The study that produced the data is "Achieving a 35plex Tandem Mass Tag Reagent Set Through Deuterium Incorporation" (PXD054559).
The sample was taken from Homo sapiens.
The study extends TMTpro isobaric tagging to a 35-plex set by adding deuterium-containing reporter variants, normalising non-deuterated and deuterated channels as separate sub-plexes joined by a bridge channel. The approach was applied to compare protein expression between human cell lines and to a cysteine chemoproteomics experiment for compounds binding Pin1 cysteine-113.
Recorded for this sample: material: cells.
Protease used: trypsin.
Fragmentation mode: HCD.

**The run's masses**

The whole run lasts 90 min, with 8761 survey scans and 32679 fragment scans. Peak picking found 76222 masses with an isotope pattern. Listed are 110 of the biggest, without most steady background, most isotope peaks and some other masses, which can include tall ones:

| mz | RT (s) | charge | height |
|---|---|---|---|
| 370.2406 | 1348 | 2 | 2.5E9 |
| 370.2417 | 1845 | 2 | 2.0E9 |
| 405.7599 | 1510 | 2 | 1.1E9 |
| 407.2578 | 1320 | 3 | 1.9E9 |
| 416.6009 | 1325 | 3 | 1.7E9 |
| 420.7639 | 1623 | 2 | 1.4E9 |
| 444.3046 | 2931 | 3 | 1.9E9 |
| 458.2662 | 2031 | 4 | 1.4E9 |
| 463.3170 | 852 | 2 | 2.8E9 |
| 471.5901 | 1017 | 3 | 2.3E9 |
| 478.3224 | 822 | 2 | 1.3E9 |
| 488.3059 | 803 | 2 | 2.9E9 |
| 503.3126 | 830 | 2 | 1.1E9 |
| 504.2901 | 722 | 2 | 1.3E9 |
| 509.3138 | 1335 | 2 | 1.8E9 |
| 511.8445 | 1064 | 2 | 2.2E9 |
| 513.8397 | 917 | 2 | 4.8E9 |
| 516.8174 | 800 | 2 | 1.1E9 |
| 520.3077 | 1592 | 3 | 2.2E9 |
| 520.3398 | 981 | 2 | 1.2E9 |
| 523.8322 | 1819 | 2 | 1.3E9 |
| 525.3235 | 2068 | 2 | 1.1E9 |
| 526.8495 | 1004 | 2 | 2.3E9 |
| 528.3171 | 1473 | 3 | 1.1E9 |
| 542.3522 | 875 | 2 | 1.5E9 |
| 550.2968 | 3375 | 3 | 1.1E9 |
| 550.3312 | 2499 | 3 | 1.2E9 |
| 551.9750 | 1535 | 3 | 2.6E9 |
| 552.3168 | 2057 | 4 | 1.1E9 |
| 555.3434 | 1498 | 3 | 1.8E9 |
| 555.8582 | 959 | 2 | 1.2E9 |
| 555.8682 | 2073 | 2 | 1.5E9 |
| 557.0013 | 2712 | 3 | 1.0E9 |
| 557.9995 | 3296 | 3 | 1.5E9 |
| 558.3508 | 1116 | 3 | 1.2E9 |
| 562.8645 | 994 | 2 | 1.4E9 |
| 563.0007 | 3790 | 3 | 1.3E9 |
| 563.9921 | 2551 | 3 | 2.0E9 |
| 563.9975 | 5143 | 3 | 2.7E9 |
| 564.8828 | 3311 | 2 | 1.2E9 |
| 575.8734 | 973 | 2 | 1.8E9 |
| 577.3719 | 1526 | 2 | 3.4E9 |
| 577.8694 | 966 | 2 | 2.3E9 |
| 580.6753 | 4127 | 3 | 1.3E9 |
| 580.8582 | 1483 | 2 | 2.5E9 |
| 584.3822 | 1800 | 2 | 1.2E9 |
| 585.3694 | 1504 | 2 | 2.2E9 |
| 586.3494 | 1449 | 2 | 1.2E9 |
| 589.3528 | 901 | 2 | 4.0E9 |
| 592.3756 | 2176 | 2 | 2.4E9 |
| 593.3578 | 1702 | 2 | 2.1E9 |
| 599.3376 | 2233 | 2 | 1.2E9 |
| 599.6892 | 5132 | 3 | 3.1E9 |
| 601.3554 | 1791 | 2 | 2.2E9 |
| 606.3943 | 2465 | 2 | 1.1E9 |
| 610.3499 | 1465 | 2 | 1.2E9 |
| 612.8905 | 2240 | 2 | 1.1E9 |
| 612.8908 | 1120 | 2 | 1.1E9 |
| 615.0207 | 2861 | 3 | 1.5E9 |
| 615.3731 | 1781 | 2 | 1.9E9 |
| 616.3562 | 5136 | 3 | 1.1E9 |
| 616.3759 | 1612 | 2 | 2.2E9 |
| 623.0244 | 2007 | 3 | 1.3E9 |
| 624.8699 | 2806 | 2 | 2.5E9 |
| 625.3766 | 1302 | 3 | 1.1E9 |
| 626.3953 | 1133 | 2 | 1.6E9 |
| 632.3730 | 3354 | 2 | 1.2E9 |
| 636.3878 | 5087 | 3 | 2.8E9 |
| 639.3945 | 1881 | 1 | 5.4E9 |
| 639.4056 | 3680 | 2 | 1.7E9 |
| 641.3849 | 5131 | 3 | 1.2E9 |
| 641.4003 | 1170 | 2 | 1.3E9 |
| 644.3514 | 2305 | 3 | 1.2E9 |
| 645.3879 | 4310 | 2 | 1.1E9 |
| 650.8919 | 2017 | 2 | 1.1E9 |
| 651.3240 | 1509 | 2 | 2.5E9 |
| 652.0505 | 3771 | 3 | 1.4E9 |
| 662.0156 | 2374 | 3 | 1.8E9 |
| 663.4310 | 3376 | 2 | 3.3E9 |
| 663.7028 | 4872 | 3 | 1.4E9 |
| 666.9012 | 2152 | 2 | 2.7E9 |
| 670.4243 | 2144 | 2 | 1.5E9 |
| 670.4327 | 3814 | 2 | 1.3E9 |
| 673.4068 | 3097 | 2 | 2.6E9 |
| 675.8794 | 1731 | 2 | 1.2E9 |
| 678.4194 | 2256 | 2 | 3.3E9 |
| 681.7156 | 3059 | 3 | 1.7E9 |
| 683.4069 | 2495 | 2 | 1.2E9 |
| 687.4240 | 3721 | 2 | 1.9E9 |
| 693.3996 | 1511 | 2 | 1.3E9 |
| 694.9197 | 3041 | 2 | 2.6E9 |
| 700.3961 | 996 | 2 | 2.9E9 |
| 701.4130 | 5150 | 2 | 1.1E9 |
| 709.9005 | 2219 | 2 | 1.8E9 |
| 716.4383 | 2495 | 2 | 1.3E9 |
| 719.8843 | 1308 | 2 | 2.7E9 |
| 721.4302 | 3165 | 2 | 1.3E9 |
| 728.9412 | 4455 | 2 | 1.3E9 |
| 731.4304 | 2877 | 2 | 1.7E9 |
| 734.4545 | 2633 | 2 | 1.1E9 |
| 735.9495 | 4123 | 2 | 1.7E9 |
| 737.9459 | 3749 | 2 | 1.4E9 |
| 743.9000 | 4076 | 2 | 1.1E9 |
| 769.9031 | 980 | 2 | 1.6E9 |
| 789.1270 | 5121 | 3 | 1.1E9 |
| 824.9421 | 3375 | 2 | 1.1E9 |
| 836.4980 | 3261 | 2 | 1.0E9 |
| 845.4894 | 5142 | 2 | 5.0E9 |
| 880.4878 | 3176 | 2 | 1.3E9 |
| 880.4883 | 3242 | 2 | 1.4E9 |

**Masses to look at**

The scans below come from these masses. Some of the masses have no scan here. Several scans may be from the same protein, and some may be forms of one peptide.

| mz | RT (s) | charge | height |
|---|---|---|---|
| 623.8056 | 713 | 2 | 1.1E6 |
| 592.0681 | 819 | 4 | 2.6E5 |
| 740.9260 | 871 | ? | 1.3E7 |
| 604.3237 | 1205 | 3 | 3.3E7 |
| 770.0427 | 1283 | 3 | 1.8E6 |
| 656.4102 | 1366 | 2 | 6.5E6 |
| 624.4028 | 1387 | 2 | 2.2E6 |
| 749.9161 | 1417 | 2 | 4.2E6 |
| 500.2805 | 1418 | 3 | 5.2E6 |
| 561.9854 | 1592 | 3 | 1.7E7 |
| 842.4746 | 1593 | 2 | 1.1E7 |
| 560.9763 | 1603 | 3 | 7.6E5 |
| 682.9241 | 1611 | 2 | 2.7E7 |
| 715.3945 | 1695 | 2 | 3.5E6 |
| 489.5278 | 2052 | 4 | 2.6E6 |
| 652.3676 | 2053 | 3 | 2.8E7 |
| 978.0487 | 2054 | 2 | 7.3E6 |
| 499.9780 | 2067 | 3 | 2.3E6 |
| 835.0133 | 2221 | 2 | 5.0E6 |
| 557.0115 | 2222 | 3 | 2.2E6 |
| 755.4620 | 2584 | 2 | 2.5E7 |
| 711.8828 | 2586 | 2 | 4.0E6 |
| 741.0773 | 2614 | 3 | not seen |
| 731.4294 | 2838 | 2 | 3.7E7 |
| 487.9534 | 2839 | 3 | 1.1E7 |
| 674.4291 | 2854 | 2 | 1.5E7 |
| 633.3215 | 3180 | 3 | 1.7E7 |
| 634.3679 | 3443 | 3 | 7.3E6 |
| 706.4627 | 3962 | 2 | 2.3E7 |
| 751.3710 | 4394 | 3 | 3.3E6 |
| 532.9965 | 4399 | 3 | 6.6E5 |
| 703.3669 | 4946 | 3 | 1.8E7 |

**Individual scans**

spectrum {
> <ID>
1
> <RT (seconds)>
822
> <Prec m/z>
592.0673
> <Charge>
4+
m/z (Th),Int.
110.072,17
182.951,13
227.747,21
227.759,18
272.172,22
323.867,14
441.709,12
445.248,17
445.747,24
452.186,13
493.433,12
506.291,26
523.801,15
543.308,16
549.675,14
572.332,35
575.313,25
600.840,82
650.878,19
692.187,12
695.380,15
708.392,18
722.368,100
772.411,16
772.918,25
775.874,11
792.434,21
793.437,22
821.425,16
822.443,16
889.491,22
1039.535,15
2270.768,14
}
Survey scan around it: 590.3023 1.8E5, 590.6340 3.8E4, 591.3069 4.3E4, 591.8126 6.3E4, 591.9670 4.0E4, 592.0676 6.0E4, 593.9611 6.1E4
Peak assignments: y(6)++ (523.801), y(7)++ (572.332), y(8)++ (600.840), y(11)++ (772.411), b(2) (506.291), b(4) (722.368), b(5) (821.425), b(3)-H2O (575.313), a(5) (793.437), imm(H) (110.072), y(11)++ iso1 (772.918)
Call: [TMTpro]-SNSEVEDVGPTSHNRK[TMTpro] selected as M+1 (prob. 90%)
From: Probable ATP-dependent RNA helicase DDX10 (DDX10, Q13206)

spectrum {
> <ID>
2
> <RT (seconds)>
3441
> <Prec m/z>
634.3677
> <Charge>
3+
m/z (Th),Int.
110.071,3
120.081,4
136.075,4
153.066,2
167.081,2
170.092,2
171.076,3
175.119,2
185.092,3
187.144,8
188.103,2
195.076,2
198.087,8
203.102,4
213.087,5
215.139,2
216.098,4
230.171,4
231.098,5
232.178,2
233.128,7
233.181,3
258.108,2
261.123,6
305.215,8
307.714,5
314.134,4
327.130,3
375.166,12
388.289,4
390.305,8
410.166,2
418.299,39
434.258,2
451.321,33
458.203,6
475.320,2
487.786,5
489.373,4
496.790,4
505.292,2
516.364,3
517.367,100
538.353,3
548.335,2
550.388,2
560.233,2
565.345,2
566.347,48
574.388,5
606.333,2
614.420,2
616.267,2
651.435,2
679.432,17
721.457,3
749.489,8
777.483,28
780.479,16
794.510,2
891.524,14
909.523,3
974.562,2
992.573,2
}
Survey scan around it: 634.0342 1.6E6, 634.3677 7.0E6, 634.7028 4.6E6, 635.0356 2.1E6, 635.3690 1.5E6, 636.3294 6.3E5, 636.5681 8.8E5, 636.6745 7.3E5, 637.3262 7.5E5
Peak assignments: y(1) (451.321), y(2) (566.347), y(3) (679.432), y(4) (780.479), y(5) (909.523), b(1) (418.299), b(2) (517.367), b(3) (614.420), b(4) (777.483), b(5) (891.524), b(6) (992.573), y(2)-H2O (548.335), b(6)-H2O (974.562), a(1) (390.305), a(2) (489.373), a(4) (749.489), int TL-CO (187.144), int NT-CO (188.103), int NT-H2O (198.087), int TE-CO (203.102), int TE-H2O (213.087), int TL (215.139), int NT (216.098), int TE (231.098), int PY-CO (233.128), int PY (261.123), int PYN (375.166), imm(Y) (136.075), intact tag (305.215)
Call: [TMTpro]-IVPYNTETLDK[TMTpro] (prob. 99%)
From: Phosphoinositide 3-kinase adapter protein 1 (PIK3AP1, Q6ZUJ8)

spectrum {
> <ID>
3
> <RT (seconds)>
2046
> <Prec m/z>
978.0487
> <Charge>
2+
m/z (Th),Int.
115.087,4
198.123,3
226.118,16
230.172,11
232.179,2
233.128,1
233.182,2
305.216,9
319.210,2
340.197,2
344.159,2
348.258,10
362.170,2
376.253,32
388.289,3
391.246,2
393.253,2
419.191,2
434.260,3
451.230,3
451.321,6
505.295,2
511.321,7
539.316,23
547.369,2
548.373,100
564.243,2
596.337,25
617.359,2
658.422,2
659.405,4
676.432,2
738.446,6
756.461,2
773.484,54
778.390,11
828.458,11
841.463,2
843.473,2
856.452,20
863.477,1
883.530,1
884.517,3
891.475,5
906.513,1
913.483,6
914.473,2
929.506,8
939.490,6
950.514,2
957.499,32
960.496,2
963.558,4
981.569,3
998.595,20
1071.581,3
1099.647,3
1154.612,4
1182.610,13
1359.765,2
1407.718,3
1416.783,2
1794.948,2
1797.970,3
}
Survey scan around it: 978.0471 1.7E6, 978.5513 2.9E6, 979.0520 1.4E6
Peak assignments: y(1) (451.321), y(2) (548.373), y(3) (676.432), y(4) (773.484), y(6) (998.595), y(7) (1099.647), y(9) (1359.765), y(10) (1416.783), b(1) (376.253), b(2) (539.316), b(3) (596.337), b(5) (856.452), b(6) (957.499), b(8) (1182.610), b(10) (1407.718), y(3)-H2O (658.422), y(3)-NH3 (659.405), y(4)-NH3 (756.461), y(5)-NH3 (884.517), y(6)-NH3 (981.569), b(6)-H2O (939.490), a(1) (348.258), a(2) (511.321), a(5) (828.458), a(6) (929.506), a(8) (1154.612), int PQ-CO (198.123), int PQ (226.118), int PYT-H2O (344.159), int PYT (362.170), int GPYT (419.191), int PQPQ (451.230), intact tag (305.216)
Call: [TMTpro]-AYGPYTPQPQPK[TMTpro] (prob. 99%)
From: Forkhead box protein C1 (FOXC1, Q12948)

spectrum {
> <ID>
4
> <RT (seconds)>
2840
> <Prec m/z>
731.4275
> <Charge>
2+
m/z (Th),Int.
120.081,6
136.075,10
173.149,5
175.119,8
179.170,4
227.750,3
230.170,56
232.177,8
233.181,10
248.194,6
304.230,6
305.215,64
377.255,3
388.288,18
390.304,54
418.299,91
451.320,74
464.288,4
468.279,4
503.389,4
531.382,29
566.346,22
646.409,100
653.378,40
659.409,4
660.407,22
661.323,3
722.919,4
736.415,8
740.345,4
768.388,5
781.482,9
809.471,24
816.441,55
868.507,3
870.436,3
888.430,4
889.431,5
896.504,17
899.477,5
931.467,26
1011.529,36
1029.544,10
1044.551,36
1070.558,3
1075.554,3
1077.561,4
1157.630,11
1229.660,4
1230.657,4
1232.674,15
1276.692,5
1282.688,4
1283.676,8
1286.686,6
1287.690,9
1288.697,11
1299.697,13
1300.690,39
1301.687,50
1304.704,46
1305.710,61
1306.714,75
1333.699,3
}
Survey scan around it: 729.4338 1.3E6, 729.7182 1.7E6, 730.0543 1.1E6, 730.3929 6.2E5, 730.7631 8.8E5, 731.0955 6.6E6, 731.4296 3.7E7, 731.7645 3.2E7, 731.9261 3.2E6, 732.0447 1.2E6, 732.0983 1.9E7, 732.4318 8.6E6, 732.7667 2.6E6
Peak assignments: y(1) (451.320), y(2) (566.346), y(3) (653.378), y(4) (816.441), y(5) (931.467), y(6) (1044.551), b(1) (418.299), b(2) (531.382), b(3) (646.409), b(4) (809.471), b(5) (896.504), b(6) (1011.529), a(1) (390.304), a(2) (503.389), a(4) (781.482), a(5) (868.507), imm(Y) (136.075), intact tag (305.215)
Call: [TMTpro]-ILDYSDK[TMTpro] (prob. 99%)
From: Leucine-rich repeat-containing protein 40 (LRRC40, Q9H9A6)
Likely interfering peptide: [TMTpro]-STVSGYFLAGR, charge 2, m/z 731.40; its peaks: y(1) (175.119), b(5) (736.415), b(6) (899.477), y(10) (1070.558), b(10) (1287.690)

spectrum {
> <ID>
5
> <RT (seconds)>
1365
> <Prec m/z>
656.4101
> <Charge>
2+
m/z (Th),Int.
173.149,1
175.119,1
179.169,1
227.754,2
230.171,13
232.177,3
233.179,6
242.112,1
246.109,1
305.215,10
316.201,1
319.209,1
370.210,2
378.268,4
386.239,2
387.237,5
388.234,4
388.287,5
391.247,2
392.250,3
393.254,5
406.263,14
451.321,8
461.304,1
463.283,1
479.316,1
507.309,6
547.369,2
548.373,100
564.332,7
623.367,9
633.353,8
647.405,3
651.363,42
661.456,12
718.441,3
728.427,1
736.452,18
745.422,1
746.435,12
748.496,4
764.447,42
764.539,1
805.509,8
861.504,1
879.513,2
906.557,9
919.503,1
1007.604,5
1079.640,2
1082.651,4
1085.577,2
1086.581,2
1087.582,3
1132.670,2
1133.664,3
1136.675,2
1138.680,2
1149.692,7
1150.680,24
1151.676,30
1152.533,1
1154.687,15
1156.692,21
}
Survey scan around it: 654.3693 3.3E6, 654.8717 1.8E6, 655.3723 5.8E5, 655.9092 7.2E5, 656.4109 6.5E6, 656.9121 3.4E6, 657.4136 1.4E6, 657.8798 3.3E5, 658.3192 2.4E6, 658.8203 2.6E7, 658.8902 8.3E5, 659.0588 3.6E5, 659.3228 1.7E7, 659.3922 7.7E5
Peak assignments: y(1) (451.321), y(2) (548.373), y(3) (661.456), y(5) (805.509), y(6) (906.557), b(1) (406.263), b(2) (507.309), b(3) (564.332), b(4) (651.363), b(5) (764.447), b(6) (861.504), b(4)-H2O (633.353), b(5)-H2O (746.435), a(1) (378.268), a(2) (479.316), a(4) (623.367), a(5) (736.452), p-H2O++ (647.405), int TGS (246.109), intact tag (305.215)
Call: [TMTpro]-TTGSLPK[TMTpro] (prob. 99%)
From: Deoxynucleotidyltransferase terminal-interacting protein 2 (DNTTIP2, Q5QJE6)

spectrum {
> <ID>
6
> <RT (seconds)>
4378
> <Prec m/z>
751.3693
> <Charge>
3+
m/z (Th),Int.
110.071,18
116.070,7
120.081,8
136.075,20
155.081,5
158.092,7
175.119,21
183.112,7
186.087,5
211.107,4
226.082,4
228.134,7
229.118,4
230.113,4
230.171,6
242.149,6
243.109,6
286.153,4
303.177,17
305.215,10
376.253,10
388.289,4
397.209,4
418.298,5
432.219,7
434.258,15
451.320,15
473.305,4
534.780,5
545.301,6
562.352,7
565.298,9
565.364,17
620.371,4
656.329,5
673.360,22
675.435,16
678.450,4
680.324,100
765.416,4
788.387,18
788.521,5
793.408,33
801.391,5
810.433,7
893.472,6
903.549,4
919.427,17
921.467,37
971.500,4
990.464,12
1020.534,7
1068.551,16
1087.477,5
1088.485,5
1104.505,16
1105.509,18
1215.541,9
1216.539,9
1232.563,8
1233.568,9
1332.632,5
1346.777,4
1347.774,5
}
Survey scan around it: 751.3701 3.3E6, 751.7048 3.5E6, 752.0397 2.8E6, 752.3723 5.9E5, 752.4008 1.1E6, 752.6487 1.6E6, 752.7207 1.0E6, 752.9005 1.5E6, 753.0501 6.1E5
Peak assignments: y(1) (175.119), y(2) (303.177), y(3) (432.219), y(4) (545.301), y(5) (673.360), y(6) (788.387), y(7) (919.427), y(8) (990.464), y(9) (1104.505), y(10) (1232.563), b(1) (434.258), b(2) (565.298), b(3) (680.324), b(4) (793.408), b(5) (921.467), b(6) (1020.534), y(1)-NH3 (158.092), y(2)-NH3 (286.153), y(5)-NH3 (656.329), y(9)-NH3 (1087.477), y(10)-NH3 (1215.541), a(4) (765.416), a(5) (893.472), int NA (186.087), int QV (228.134), int DL (229.118), int LQ (242.149), int QN (243.109), intact tag (305.215), y(9)-NH3 iso1 (1088.485), y(9) iso1 (1105.509), y(10)-NH3 iso1 (1216.539), y(10) iso1 (1233.568)
Call: [TMTpro]-EMDLQVQNAMDQLEQR (prob. 99%)
From: Inhibitor of growth protein 3 (ING3, Q9NXR8)

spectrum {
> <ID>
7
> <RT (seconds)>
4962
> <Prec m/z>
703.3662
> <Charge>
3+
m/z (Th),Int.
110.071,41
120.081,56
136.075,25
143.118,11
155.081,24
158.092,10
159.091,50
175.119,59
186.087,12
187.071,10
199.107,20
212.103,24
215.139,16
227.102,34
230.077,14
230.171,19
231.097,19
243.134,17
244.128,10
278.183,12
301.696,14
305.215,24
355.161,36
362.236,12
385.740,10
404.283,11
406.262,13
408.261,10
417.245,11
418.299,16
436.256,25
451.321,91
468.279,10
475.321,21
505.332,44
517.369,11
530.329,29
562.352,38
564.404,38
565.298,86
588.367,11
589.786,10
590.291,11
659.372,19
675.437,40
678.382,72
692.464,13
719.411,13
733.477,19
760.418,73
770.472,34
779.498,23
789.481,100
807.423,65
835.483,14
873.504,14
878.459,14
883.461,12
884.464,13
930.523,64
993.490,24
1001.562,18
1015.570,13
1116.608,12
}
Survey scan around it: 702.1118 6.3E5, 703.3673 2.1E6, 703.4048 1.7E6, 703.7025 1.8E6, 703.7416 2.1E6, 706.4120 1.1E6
Peak assignments: y(1) (175.119), y(3) (417.245), y(4) (530.329), y(5) (659.372), y(6) (760.418), y(7) (873.504), y(8) (930.523), y(9) (1001.562), b(1) (436.256), b(2) (565.298), b(3) (678.382), b(4) (807.423), b(5) (878.459), b(6) (993.490), y(1)-NH3 (158.092), a(1) (408.261), intact tag (305.215)
Call: [TMTpro]-MELEADNAGITEILER (prob. 99%)
From: Inhibitor of growth protein 3 (ING3, Q9NXR8)

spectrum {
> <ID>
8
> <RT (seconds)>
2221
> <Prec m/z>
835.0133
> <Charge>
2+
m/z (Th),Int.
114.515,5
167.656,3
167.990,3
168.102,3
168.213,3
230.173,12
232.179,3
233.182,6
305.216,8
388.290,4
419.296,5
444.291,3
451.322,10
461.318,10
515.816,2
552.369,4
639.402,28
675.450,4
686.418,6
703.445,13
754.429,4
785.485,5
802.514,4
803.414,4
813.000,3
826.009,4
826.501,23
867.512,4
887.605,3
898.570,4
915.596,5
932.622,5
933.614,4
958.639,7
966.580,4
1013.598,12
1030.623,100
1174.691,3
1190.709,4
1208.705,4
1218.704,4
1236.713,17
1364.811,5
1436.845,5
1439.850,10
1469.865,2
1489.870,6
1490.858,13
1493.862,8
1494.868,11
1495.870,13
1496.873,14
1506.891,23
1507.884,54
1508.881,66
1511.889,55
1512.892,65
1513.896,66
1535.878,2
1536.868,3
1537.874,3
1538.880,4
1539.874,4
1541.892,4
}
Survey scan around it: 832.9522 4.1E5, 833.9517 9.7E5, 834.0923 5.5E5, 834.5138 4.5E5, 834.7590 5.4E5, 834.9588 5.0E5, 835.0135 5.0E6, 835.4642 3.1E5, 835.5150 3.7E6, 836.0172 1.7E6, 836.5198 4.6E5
Peak assignments: y(1) (451.322), y(2) (552.369), y(3) (639.402), y(4) (754.429), y(5) (867.512), y(6) (966.580), y(8) (1208.705), b(1) (461.318), b(3) (703.445), b(4) (802.514), b(5) (915.596), b(6) (1030.623), b(6)++ (515.816), b(8) (1218.704), y(8)-H2O (1190.709), b(3)-NH3 (686.418), b(4)-NH3 (785.485), b(5)-NH3 (898.570), b(6)-NH3 (1013.598), a(3) (675.450), a(5) (887.605), p-H2O++ (826.009), p-NH3++ (826.501), intact tag (305.216)
Call: [TMTpro]-RLEVLDSTK[TMTpro] (prob. 99%)
From: Cytochrome b-c1 complex subunit Rieske, mitochondrial (UQCRFS1, P47985) (or a close relative)

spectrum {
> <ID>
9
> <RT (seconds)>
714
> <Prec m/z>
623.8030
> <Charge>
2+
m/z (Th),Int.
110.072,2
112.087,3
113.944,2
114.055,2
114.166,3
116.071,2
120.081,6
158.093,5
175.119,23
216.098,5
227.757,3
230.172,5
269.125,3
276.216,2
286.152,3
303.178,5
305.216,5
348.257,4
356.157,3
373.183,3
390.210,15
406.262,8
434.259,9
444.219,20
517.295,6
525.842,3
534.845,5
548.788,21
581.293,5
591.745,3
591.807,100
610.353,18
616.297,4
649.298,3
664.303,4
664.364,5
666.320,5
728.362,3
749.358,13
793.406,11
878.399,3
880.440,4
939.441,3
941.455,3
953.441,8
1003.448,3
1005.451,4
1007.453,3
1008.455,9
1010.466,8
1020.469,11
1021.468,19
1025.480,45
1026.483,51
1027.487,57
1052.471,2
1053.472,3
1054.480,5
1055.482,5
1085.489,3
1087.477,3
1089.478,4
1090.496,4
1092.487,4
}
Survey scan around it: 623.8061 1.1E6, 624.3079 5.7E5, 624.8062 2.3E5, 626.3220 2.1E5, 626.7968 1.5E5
Peak assignments: y(1) (175.119), y(2) (303.178), y(3) (390.210), y(5) (666.320), b(1) (434.259), b(2) (581.293), b(3) (728.362), y(1)-NH3 (158.093), y(2)-NH3 (286.152), y(3)-NH3 (373.183), y(5)-NH3 (649.298), y(6)-CH4SO (749.358), b(2)-CH4SO (517.295), b(3)-CH4SO (664.364), b(4)-CH4SO (793.406), b(5)-CH4SO (880.440), b(6)-H2O (1054.480), a(1) (406.262), p-CH4SO++ (591.807), imm(R-NH3) (112.087), imm(F) (120.081), intact tag (305.216), b(6)-H2O iso1 (1055.482)
Call: [TMTpro]-EM[Oxidation]FESQR (prob. 90%)
From: Forkhead box protein C1 (FOXC1, Q12948)

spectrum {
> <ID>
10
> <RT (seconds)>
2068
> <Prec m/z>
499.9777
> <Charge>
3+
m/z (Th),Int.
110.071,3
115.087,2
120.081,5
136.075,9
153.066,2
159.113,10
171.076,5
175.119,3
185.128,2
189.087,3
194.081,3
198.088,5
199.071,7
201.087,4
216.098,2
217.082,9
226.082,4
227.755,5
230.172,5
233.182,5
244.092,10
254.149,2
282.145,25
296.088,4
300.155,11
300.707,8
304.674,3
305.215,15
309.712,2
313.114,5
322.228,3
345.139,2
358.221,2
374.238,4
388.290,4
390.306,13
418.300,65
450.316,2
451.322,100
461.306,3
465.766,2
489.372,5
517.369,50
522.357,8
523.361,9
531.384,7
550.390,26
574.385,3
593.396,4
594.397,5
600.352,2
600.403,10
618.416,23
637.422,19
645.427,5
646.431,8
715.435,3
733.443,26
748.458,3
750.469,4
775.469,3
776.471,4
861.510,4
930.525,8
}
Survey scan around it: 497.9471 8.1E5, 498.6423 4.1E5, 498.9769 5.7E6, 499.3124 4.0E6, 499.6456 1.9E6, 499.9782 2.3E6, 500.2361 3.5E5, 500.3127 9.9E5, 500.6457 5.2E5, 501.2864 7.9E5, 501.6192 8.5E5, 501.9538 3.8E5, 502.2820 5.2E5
Peak assignments: y(1) (451.322), y(2) (550.390), y(3) (637.422), b(1) (418.300), b(2) (517.369), b(3) (618.416), b(4) (733.443), b(5) (861.510), y(4)-NH3 (748.458), y(4)-H2O++ (374.238), b(3)-H2O (600.403), b(4)-H2O (715.435), b(6)-H2O (930.525), a(1) (390.306), a(2) (489.372), int TD-CO (189.087), int QS-H2O (198.088), int TD-H2O (199.071), int QS (216.098), int TD (217.082), int DQ (244.092), int TDQ (345.139), intact tag (305.215)
Call: [TMTpro]-LVTDQSVK[TMTpro] (prob. 99%)
From: F-box/LRR-repeat protein 17 (FBXL17, Q9UF56)

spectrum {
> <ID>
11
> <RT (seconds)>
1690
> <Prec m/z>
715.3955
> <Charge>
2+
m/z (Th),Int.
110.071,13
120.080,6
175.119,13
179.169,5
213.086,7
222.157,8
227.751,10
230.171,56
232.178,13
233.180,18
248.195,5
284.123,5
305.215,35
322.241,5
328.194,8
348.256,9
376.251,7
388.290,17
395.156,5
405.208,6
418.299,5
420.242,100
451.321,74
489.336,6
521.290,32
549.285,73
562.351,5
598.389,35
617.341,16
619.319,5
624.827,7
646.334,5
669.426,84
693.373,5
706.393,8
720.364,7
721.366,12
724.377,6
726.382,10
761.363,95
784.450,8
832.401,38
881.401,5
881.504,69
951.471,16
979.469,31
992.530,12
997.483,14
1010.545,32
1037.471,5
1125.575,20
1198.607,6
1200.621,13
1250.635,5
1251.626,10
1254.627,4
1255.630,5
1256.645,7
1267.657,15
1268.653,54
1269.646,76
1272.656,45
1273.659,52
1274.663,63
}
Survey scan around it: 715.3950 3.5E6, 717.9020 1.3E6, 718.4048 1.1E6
Peak assignments: y(1) (451.321), y(2) (598.389), y(3) (669.426), y(4) (784.450), y(5) (881.504), y(6) (1010.545), b(1) (420.242), b(2) (549.285), b(3) (646.334), b(4) (761.363), b(5) (832.401), b(6) (979.469), y(6)-H2O (992.530), a(2) (521.290), a(6) (951.471), p-H2O++ (706.393), int PD (213.086), int PDA (284.123), imm(F) (120.080), intact tag (305.215)
Call: [TMTpro]-DEPDAFK[TMTpro] (prob. 99%)
From: Prolyl 4-hydroxylase subunit alpha-1 (P4HA1, P13674)

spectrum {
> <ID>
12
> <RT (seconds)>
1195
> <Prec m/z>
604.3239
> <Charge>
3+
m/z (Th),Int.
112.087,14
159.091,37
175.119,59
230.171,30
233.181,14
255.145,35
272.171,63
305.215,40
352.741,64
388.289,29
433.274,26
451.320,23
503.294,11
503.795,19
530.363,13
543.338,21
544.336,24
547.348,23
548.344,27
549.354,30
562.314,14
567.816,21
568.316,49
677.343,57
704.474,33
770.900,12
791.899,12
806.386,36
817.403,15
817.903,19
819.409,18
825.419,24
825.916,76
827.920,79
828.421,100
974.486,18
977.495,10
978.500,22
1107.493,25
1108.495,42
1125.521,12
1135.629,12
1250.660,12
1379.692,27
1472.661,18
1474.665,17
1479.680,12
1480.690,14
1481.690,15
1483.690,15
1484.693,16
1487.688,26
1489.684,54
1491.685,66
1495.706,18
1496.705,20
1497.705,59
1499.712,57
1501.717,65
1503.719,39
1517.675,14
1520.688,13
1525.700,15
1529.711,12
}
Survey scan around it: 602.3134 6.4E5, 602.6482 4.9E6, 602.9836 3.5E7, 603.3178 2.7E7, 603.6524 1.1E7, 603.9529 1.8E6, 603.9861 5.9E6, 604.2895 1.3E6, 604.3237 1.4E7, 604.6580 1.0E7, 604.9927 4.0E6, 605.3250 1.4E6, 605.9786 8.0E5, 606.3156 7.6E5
Peak assignments: y(1) (175.119), y(2) (272.171), y(3) (704.474), y(3)++ (352.741), y(5)++ (503.294), y(6)++ (567.816), b(1) (433.274), b(2) (562.314), b(3) (677.343), b(4) (806.386), b(6) (1107.493), y(2)-NH3 (255.145), imm(R-NH3) (112.087), imm(W) (159.091), intact tag (305.215)
Call: [TMTpro]-QEDEWDK[TMTpro]PR (prob. 99%)
From: Prolyl 4-hydroxylase subunit alpha-1 (P4HA1, P13674)

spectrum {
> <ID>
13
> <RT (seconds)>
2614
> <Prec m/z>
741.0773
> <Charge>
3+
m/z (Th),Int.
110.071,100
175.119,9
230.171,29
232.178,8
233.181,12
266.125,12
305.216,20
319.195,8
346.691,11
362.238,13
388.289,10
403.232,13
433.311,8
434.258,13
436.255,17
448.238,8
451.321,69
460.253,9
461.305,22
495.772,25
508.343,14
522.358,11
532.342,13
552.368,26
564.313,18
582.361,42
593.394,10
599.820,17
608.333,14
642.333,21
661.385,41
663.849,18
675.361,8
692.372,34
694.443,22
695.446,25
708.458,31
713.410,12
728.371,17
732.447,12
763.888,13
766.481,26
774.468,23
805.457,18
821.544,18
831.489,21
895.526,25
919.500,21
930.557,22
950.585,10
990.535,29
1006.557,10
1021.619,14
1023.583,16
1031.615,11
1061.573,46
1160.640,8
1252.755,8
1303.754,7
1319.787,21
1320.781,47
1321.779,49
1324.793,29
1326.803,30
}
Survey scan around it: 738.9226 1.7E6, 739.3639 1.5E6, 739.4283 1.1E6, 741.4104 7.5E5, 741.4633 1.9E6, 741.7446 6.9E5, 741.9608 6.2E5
Peak assignments: y(1) (451.321), y(2) (582.361), y(3) (695.446), y(4) (766.481), y(5) (895.526), y(6) (1023.583), y(7) (1160.640), b(1) (436.255), b(2) (564.313), b(3) (692.372), b(4) (805.457), b(5) (919.500), b(6) (990.535), b(7) (1061.573), b(8)++ (599.820), b(9)++ (663.849), b(10)++ (728.371), b(11)++ (763.888), y(1)-H2O (433.311), y(6)-NH3 (1006.557), int HQ (266.125), imm(H) (110.071), intact tag (305.216)
Call: [TMTpro]-MQQLNAAHQEALMK[TMTpro] (prob. 99%)
From: Kinetochore protein Nuf2 (NUF2, Q9BZD4)

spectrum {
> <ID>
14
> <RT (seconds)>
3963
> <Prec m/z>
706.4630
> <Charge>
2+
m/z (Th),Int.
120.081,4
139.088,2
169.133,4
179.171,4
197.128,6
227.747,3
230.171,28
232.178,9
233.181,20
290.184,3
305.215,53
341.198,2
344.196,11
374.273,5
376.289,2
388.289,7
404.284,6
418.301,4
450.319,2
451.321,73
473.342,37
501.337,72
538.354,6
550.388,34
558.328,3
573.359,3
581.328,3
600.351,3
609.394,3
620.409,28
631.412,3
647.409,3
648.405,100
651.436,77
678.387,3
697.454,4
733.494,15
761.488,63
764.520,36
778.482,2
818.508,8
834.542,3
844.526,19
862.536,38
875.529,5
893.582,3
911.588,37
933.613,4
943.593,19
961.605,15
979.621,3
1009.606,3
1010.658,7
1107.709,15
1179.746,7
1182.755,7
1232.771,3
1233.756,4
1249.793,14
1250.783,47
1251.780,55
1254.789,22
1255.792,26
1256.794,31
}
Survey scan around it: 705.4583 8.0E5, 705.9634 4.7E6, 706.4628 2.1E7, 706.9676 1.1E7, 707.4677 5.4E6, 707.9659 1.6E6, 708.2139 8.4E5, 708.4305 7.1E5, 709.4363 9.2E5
Peak assignments: y(1) (451.321), y(2) (550.388), y(3) (651.436), y(4) (764.520), y(5) (911.588), y(6) (1010.658), b(2) (501.337), b(3) (648.405), b(4) (761.488), b(5) (862.536), b(6) (961.605), y(5)-H2O (893.582), b(5)-H2O (844.526), b(6)-H2O (943.593), a(1) (374.273), a(2) (473.342), a(3) (620.409), a(4) (733.494), a(5) (834.542), a(6) (933.613), p-H2O++ (697.454), imm(F) (120.081), intact tag (305.215)
Call: [TMTpro]-PVFITVK[TMTpro] (prob. 99%)
From: Prostaglandin F2 receptor negative regulator (PTGFRN, Q9P2B2)

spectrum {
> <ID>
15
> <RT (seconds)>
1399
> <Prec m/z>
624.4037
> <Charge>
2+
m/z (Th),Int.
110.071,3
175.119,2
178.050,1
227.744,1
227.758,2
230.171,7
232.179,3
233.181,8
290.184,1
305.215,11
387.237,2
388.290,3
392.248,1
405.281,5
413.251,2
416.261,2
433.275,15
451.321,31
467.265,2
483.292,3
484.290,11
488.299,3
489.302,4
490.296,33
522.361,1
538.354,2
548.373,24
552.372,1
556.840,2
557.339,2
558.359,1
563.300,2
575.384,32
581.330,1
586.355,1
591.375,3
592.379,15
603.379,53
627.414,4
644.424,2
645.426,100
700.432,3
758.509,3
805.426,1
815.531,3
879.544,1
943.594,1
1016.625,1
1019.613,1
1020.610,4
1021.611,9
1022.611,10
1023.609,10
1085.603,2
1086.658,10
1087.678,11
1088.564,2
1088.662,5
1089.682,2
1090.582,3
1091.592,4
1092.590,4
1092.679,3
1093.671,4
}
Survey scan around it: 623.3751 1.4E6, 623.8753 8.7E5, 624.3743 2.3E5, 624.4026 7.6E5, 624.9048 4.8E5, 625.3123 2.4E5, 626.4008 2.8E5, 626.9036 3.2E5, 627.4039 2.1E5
Peak assignments: y(1) (451.321), y(2) (548.373), y(3) (645.426), y(4) (758.509), y(5) (815.531), b(2) (433.275), b(3) (490.296), b(4) (603.379), b(5) (700.432), y(3)-H2O (627.414), a(2) (405.281), a(4) (575.384), intact tag (305.215)
Call: [TMTpro]-AGGLPPK[TMTpro] (prob. 50%); [TMTpro]-AGLGPPK[TMTpro] (prob. 25%)
The order of two neighbouring residues is in doubt.

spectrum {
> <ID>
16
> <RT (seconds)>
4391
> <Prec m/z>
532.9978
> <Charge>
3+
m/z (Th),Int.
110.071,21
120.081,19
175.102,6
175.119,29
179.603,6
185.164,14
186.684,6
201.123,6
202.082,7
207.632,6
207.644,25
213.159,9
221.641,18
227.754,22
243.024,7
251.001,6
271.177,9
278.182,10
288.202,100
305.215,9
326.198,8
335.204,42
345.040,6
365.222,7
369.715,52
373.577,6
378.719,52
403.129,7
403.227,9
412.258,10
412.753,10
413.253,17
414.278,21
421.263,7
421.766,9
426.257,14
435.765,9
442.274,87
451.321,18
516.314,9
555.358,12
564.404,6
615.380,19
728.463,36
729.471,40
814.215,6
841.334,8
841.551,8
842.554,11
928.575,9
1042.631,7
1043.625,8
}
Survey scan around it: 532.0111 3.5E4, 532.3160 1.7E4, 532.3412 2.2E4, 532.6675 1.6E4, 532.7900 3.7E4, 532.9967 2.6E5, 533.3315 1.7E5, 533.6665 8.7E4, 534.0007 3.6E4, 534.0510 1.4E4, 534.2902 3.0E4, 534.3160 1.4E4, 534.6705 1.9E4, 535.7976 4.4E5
Peak assignments: y(1) (175.119), y(2) (288.202), y(3) (403.227), y(4) (516.314), y(5) (615.380), y(6) (728.463), y(7) (841.551), y(8) (928.575), y(9) (1042.631), b(1) (442.274), b(1)++ (221.641), b(2) (555.358), b(2)++ (278.182), b(3)++ (335.204), b(4)++ (378.719), y(2)-NH3 (271.177), b(3)-H2O++ (326.198), b(4)-H2O++ (369.715), b(5)-H2O++ (426.257), a(1) (414.278), int LV-CO (185.164), int SI (201.123), int NS (202.082), int LV (213.159), imm(H) (110.071), intact tag (305.215), y(9) iso1 (1043.625)
Call: [TMTpro]-HLNSILVLDLR (prob. 99%)
From: Leucine-rich repeat-containing protein 40 (LRRC40, Q9H9A6)

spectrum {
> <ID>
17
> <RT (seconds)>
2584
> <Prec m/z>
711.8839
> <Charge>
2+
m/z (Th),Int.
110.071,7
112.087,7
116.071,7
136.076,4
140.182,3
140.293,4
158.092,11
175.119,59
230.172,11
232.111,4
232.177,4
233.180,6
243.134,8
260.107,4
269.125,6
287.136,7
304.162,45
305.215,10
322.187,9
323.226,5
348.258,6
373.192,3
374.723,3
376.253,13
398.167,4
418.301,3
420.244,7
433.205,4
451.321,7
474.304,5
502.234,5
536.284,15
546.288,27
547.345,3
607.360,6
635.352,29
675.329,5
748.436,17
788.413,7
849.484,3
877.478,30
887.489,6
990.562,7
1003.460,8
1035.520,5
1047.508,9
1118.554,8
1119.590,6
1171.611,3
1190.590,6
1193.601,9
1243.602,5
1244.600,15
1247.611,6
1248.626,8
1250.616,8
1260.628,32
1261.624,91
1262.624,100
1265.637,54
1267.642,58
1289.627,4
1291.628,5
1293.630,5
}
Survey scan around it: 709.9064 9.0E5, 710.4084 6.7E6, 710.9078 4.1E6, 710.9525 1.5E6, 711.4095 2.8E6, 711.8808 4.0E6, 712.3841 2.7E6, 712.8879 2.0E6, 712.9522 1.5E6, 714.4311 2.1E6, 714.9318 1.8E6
Peak assignments: y(1) (175.119), y(2) (304.162), y(3) (433.205), y(4) (546.288), y(5) (675.329), y(6) (788.413), y(7) (887.489), y(8) (1047.508), b(1) (376.253), b(2) (536.284), b(3) (635.352), b(4) (748.436), b(5) (877.478), b(6) (990.562), b(7) (1119.590), y(1)-NH3 (158.092), y(2)-NH3 (287.136), a(1) (348.258), a(3) (607.360), a(5) (849.484), int C[Carbamidomethyl]VL (373.192), int C[Carbamidomethyl]VLE (502.234), imm(R-NH3) (112.087), intact tag (305.215)
Call: [TMTpro]-AC[Carbamidomethyl]VLELEER (prob. 99%)
From: Kinesin-like protein KIFC1 (KIFC1, Q9BW19)

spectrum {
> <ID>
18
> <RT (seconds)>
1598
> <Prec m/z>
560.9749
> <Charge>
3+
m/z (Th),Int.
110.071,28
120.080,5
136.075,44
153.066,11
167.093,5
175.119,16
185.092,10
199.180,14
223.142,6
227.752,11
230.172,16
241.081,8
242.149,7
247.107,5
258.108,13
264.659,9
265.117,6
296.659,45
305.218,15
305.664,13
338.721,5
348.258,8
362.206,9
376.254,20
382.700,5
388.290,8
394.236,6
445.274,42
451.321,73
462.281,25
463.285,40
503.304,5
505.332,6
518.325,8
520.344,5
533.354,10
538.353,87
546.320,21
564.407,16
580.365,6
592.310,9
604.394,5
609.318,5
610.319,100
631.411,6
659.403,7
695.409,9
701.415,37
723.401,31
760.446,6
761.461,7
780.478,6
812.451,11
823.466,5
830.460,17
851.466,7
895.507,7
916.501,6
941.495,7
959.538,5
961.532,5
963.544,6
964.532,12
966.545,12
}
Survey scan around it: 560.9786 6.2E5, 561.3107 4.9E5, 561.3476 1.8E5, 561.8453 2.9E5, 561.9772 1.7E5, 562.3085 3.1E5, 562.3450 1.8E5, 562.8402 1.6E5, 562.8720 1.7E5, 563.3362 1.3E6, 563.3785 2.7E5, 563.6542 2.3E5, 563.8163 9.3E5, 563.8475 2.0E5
Peak assignments: y(1) (451.321), y(2) (538.353), y(3) (701.415), y(4) (830.460), b(1) (376.254), b(2) (463.285), b(3) (610.319), b(4) (723.401), b(5) (851.466), y(2)-H2O (520.344), y(4)-H2O (812.451), y(5)-NH3 (941.495), b(2)-H2O (445.274), b(3)-CH4SO (546.320), b(3)-H2O (592.310), b(4)-CH4SO (659.403), a(1) (348.258), a(4) (695.409), a(5) (823.466), int LQ (242.149), int QE (258.108), imm(Y) (136.075), intact tag (305.218)
Call: [TMTpro]-ASM[Oxidation]LQEYSK[TMTpro] (prob. 99%)
From: Zinc finger protein 281 (ZNF281, Q9Y2X9)

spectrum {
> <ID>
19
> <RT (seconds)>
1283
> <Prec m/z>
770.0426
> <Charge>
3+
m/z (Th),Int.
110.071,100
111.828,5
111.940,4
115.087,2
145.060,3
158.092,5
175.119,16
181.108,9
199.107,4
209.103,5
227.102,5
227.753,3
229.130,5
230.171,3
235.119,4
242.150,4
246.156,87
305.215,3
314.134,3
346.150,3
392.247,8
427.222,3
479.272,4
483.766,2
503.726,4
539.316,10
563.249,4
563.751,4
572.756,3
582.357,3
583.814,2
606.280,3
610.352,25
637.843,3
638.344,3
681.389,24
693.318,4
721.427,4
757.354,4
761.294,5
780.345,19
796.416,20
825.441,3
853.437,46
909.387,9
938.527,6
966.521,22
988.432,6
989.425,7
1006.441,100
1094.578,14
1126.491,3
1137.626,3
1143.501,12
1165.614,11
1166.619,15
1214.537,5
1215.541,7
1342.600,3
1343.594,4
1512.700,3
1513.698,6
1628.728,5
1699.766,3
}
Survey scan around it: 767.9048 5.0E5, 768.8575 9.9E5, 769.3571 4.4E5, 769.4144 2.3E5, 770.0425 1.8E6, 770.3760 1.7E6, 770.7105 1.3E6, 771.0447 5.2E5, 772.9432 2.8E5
Peak assignments: y(1) (175.119), y(2) (246.156), y(6) (606.280), y(7) (693.318), y(8) (780.345), y(9) (909.387), y(10) (1006.441), y(10)++ (503.726), y(11) (1143.501), y(12) (1214.537), y(13) (1342.600), y(15) (1512.700), b(1) (392.247), b(2) (539.316), b(3) (610.352), b(4) (681.389), b(5) (796.416), b(6) (853.437), b(7) (966.521), b(8) (1094.578), b(9) (1165.614), y(1)-NH3 (158.092), y(2)-NH3 (229.130), y(10)-H2O (988.432), y(10)-NH3 (989.425), y(11)-H2O++ (563.249), a(3) (582.357), a(6) (825.441), a(7) (938.527), a(9) (1137.626), int GS (145.060), int AH-CO (181.108), int PE-CO (199.107), int AH (209.103), int PE (227.102), int HP (235.119), int IQ (242.150), int PES (314.134), imm(H) (110.071), intact tag (305.215), y(11)-H2O++ iso1 (563.751), b(9) iso1 (1166.619), y(12) iso1 (1215.541), y(13) iso1 (1343.594)
Call: [TMTpro]-SFAAN[Deamidated]GIQAHPESSTGSDAR (prob. 99%)
From: Deoxynucleotidyltransferase terminal-interacting protein 2 (DNTTIP2, Q5QJE6)

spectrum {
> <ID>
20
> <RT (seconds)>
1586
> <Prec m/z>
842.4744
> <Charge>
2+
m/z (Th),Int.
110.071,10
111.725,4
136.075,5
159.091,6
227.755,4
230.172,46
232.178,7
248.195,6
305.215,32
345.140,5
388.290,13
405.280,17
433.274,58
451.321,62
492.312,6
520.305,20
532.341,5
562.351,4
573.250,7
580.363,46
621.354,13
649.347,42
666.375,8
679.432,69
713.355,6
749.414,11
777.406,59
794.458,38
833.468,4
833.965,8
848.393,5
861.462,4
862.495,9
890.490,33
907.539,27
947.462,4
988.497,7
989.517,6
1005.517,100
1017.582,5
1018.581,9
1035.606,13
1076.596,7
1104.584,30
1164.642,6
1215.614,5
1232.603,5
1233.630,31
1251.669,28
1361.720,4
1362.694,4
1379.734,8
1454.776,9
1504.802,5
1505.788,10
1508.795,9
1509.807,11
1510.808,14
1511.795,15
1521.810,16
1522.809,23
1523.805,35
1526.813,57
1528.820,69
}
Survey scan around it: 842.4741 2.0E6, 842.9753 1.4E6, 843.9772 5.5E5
Peak assignments: y(1) (451.321), y(2) (580.363), y(3) (679.432), y(4) (794.458), y(5) (907.539), y(6) (1035.606), y(7) (1164.642), y(8) (1251.669), b(1) (433.274), b(2) (520.305), b(3) (649.347), b(4) (777.406), b(5) (890.490), b(6) (1005.517), b(7) (1104.584), b(8) (1233.630), y(2)-H2O (562.351), y(6)-H2O (1017.582), y(6)-NH3 (1018.581), b(6)-NH3 (988.497), b(8)-H2O (1215.614), a(1) (405.280), a(2) (492.312), a(3) (621.354), a(4) (749.414), a(5) (862.495), a(7) (1076.596), p-H2O++ (833.468), p-NH3++ (833.965), int SEQ (345.140), intact tag (305.215)
Call: [TMTpro]-QSEQLDVEK[TMTpro] (prob. 99%)
From: GRIP and coiled-coil domain-containing protein 2 (GCC2, Q8IWJ2)

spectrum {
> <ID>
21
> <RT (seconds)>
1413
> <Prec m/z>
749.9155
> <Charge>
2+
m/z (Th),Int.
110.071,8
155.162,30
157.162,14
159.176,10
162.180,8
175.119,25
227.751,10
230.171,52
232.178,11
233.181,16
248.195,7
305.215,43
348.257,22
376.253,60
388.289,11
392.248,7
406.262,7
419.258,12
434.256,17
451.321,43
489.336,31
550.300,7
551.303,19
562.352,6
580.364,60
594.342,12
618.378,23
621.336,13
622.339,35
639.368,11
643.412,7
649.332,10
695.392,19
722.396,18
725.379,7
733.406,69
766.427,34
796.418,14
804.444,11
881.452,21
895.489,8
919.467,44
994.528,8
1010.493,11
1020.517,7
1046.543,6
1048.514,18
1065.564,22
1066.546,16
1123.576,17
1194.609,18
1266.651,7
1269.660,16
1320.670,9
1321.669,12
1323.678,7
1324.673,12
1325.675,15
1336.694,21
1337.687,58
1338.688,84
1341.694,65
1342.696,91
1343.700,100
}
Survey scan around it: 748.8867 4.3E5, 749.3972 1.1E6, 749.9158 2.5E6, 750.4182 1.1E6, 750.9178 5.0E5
Peak assignments: y(1) (451.321), y(2) (580.364), y(3) (695.392), y(4) (766.427), y(5) (881.452), y(6) (1010.493), y(7) (1123.576), b(1) (376.253), b(2) (489.336), b(3) (618.378), b(4) (733.406), b(5) (804.444), b(6) (919.467), b(7) (1048.514), y(2)-H2O (562.352), a(1) (348.257), a(7) (1020.517), intact tag (305.215)
Call: [TMTpro]-ALEDADEK[TMTpro] (prob. 99%)
From: Inhibitor of growth protein 3 (ING3, Q9NXR8)

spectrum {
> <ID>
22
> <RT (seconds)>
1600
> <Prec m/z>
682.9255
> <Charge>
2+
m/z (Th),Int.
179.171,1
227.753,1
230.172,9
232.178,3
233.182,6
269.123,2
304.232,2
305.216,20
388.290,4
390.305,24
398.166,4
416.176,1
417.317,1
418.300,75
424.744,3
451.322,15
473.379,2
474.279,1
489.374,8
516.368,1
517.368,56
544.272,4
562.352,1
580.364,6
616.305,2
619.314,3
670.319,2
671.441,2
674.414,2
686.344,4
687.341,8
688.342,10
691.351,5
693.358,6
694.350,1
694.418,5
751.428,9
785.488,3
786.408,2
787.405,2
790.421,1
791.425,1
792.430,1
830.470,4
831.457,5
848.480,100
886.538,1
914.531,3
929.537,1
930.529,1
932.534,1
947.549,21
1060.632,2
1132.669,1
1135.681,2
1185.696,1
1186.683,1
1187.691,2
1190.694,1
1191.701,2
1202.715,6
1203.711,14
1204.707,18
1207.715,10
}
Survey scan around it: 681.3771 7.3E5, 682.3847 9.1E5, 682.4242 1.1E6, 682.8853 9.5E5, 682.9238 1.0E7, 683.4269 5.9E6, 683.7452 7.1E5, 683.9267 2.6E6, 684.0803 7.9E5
Peak assignments: y(1) (451.322), y(2) (580.364), y(4) (751.428), y(5) (848.480), y(5)++ (424.744), y(6) (947.549), y(6)++ (474.279), b(1) (418.300), b(2) (517.368), b(4) (671.441), b(5) (785.488), b(6) (914.531), y(2)-H2O (562.352), y(5)-H2O (830.470), y(5)-NH3 (831.457), y(6)-H2O (929.537), y(6)-NH3 (930.529), a(1) (390.305), a(2) (489.374), a(6) (886.538), p-NH3++ (674.414), int PGN (269.123), int PGNE (398.166), intact tag (305.216)
Call: [TMTpro]-IVPGNEK[TMTpro] (prob. 99%)
From: Deoxynucleotidyltransferase terminal-interacting protein 2 (DNTTIP2, Q5QJE6)

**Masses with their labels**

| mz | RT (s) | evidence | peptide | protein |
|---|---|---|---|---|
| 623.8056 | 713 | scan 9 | [TMTpro]-EM[Oxidation]FESQR | FOXC1 |
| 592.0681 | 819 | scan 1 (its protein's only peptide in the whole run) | [TMTpro]-SNSEVEDVGPTSHNRK[TMTpro] selected as M+1 | DDX10 (rests on one peptide) |
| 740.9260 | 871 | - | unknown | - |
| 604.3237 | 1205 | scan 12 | [TMTpro]-QEDEWDK[TMTpro]PR | P4HA1 |
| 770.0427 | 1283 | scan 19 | [TMTpro]-SFAAN[Deamidated]GIQAHPESSTGSDAR | DNTTIP2 |
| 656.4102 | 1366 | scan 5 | [TMTpro]-TTGSLPK[TMTpro] | DNTTIP2 |
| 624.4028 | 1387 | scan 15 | [TMTpro]-AGGLPPK[TMTpro] (uncertain) | - |
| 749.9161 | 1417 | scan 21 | [TMTpro]-ALEDADEK[TMTpro] | ING3 |
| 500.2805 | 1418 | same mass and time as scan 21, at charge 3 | [TMTpro]-ALEDADEK[TMTpro] | ING3 |
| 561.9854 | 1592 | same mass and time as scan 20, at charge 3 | [TMTpro]-QSEQLDVEK[TMTpro] | GCC2 |
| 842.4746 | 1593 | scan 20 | [TMTpro]-QSEQLDVEK[TMTpro] | GCC2 |
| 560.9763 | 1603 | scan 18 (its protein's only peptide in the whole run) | [TMTpro]-ASM[Oxidation]LQEYSK[TMTpro] | ZNF281 (rests on one peptide) |
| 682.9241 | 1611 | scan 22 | [TMTpro]-IVPGNEK[TMTpro] | DNTTIP2 |
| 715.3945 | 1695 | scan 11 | [TMTpro]-DEPDAFK[TMTpro] | P4HA1 |
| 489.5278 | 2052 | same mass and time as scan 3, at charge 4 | [TMTpro]-AYGPYTPQPQPK[TMTpro] | FOXC1 |
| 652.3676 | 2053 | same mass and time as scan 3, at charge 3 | [TMTpro]-AYGPYTPQPQPK[TMTpro] | FOXC1 |
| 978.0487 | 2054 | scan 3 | [TMTpro]-AYGPYTPQPQPK[TMTpro] | FOXC1 |
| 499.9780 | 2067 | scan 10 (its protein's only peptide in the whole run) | [TMTpro]-LVTDQSVK[TMTpro] | FBXL17 (rests on one peptide) |
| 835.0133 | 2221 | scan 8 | [TMTpro]-RLEVLDSTK[TMTpro] | UQCRFS1 (or a close relative) |
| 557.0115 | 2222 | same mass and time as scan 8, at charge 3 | [TMTpro]-RLEVLDSTK[TMTpro] | UQCRFS1 (or a close relative) |
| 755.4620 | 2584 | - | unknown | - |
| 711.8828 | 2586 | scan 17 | [TMTpro]-AC[Carbamidomethyl]VLELEER | KIFC1 |
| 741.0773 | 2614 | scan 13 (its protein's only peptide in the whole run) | [TMTpro]-MQQLNAAHQEALMK[TMTpro] | NUF2 (rests on one peptide) |
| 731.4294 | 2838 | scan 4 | [TMTpro]-ILDYSDK[TMTpro] | LRRC40 |
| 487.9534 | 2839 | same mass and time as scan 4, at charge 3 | [TMTpro]-ILDYSDK[TMTpro] | LRRC40 |
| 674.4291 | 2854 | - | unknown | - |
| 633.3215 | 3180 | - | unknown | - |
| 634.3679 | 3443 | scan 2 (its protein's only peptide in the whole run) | [TMTpro]-IVPYNTETLDK[TMTpro] | PIK3AP1 (rests on one peptide) |
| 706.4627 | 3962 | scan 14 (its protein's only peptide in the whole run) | [TMTpro]-PVFITVK[TMTpro] | PTGFRN (rests on one peptide) |
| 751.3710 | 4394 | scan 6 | [TMTpro]-EMDLQVQNAMDQLEQR | ING3 |
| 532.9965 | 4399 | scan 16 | [TMTpro]-HLNSILVLDLR | LRRC40 |
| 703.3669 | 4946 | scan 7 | [TMTpro]-MELEADNAGITEILER | ING3 |

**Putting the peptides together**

- Scans 3 and 9: 2 peptides of Forkhead box protein C1 (FOXC1, Q12948). These scans cover residues 63-74 and 509-515 of its 553 residues.
- Scans 4 and 16: 2 peptides of Leucine-rich repeat-containing protein 40 (LRRC40, Q9H9A6). These scans cover residues 287-297 and 403-409 of its 602 residues.
- Scans 5, 19 and 22: 3 peptides of Deoxynucleotidyltransferase terminal-interacting protein 2 (DNTTIP2, Q5QJE6). These scans cover residues 25-44, 71-77 and 221-227 of its 756 residues.
- Scans 6, 7 and 21: 3 peptides of Inhibitor of growth protein 3 (ING3, Q9NXR8). These scans cover residues 27-42, 72-79 and 106-121 of its 418 residues.
- Scans 11 and 12: 2 peptides of Prolyl 4-hydroxylase subunit alpha-1 (P4HA1, P13674). These scans cover residues 328-336 and 436-442 of its 534 residues.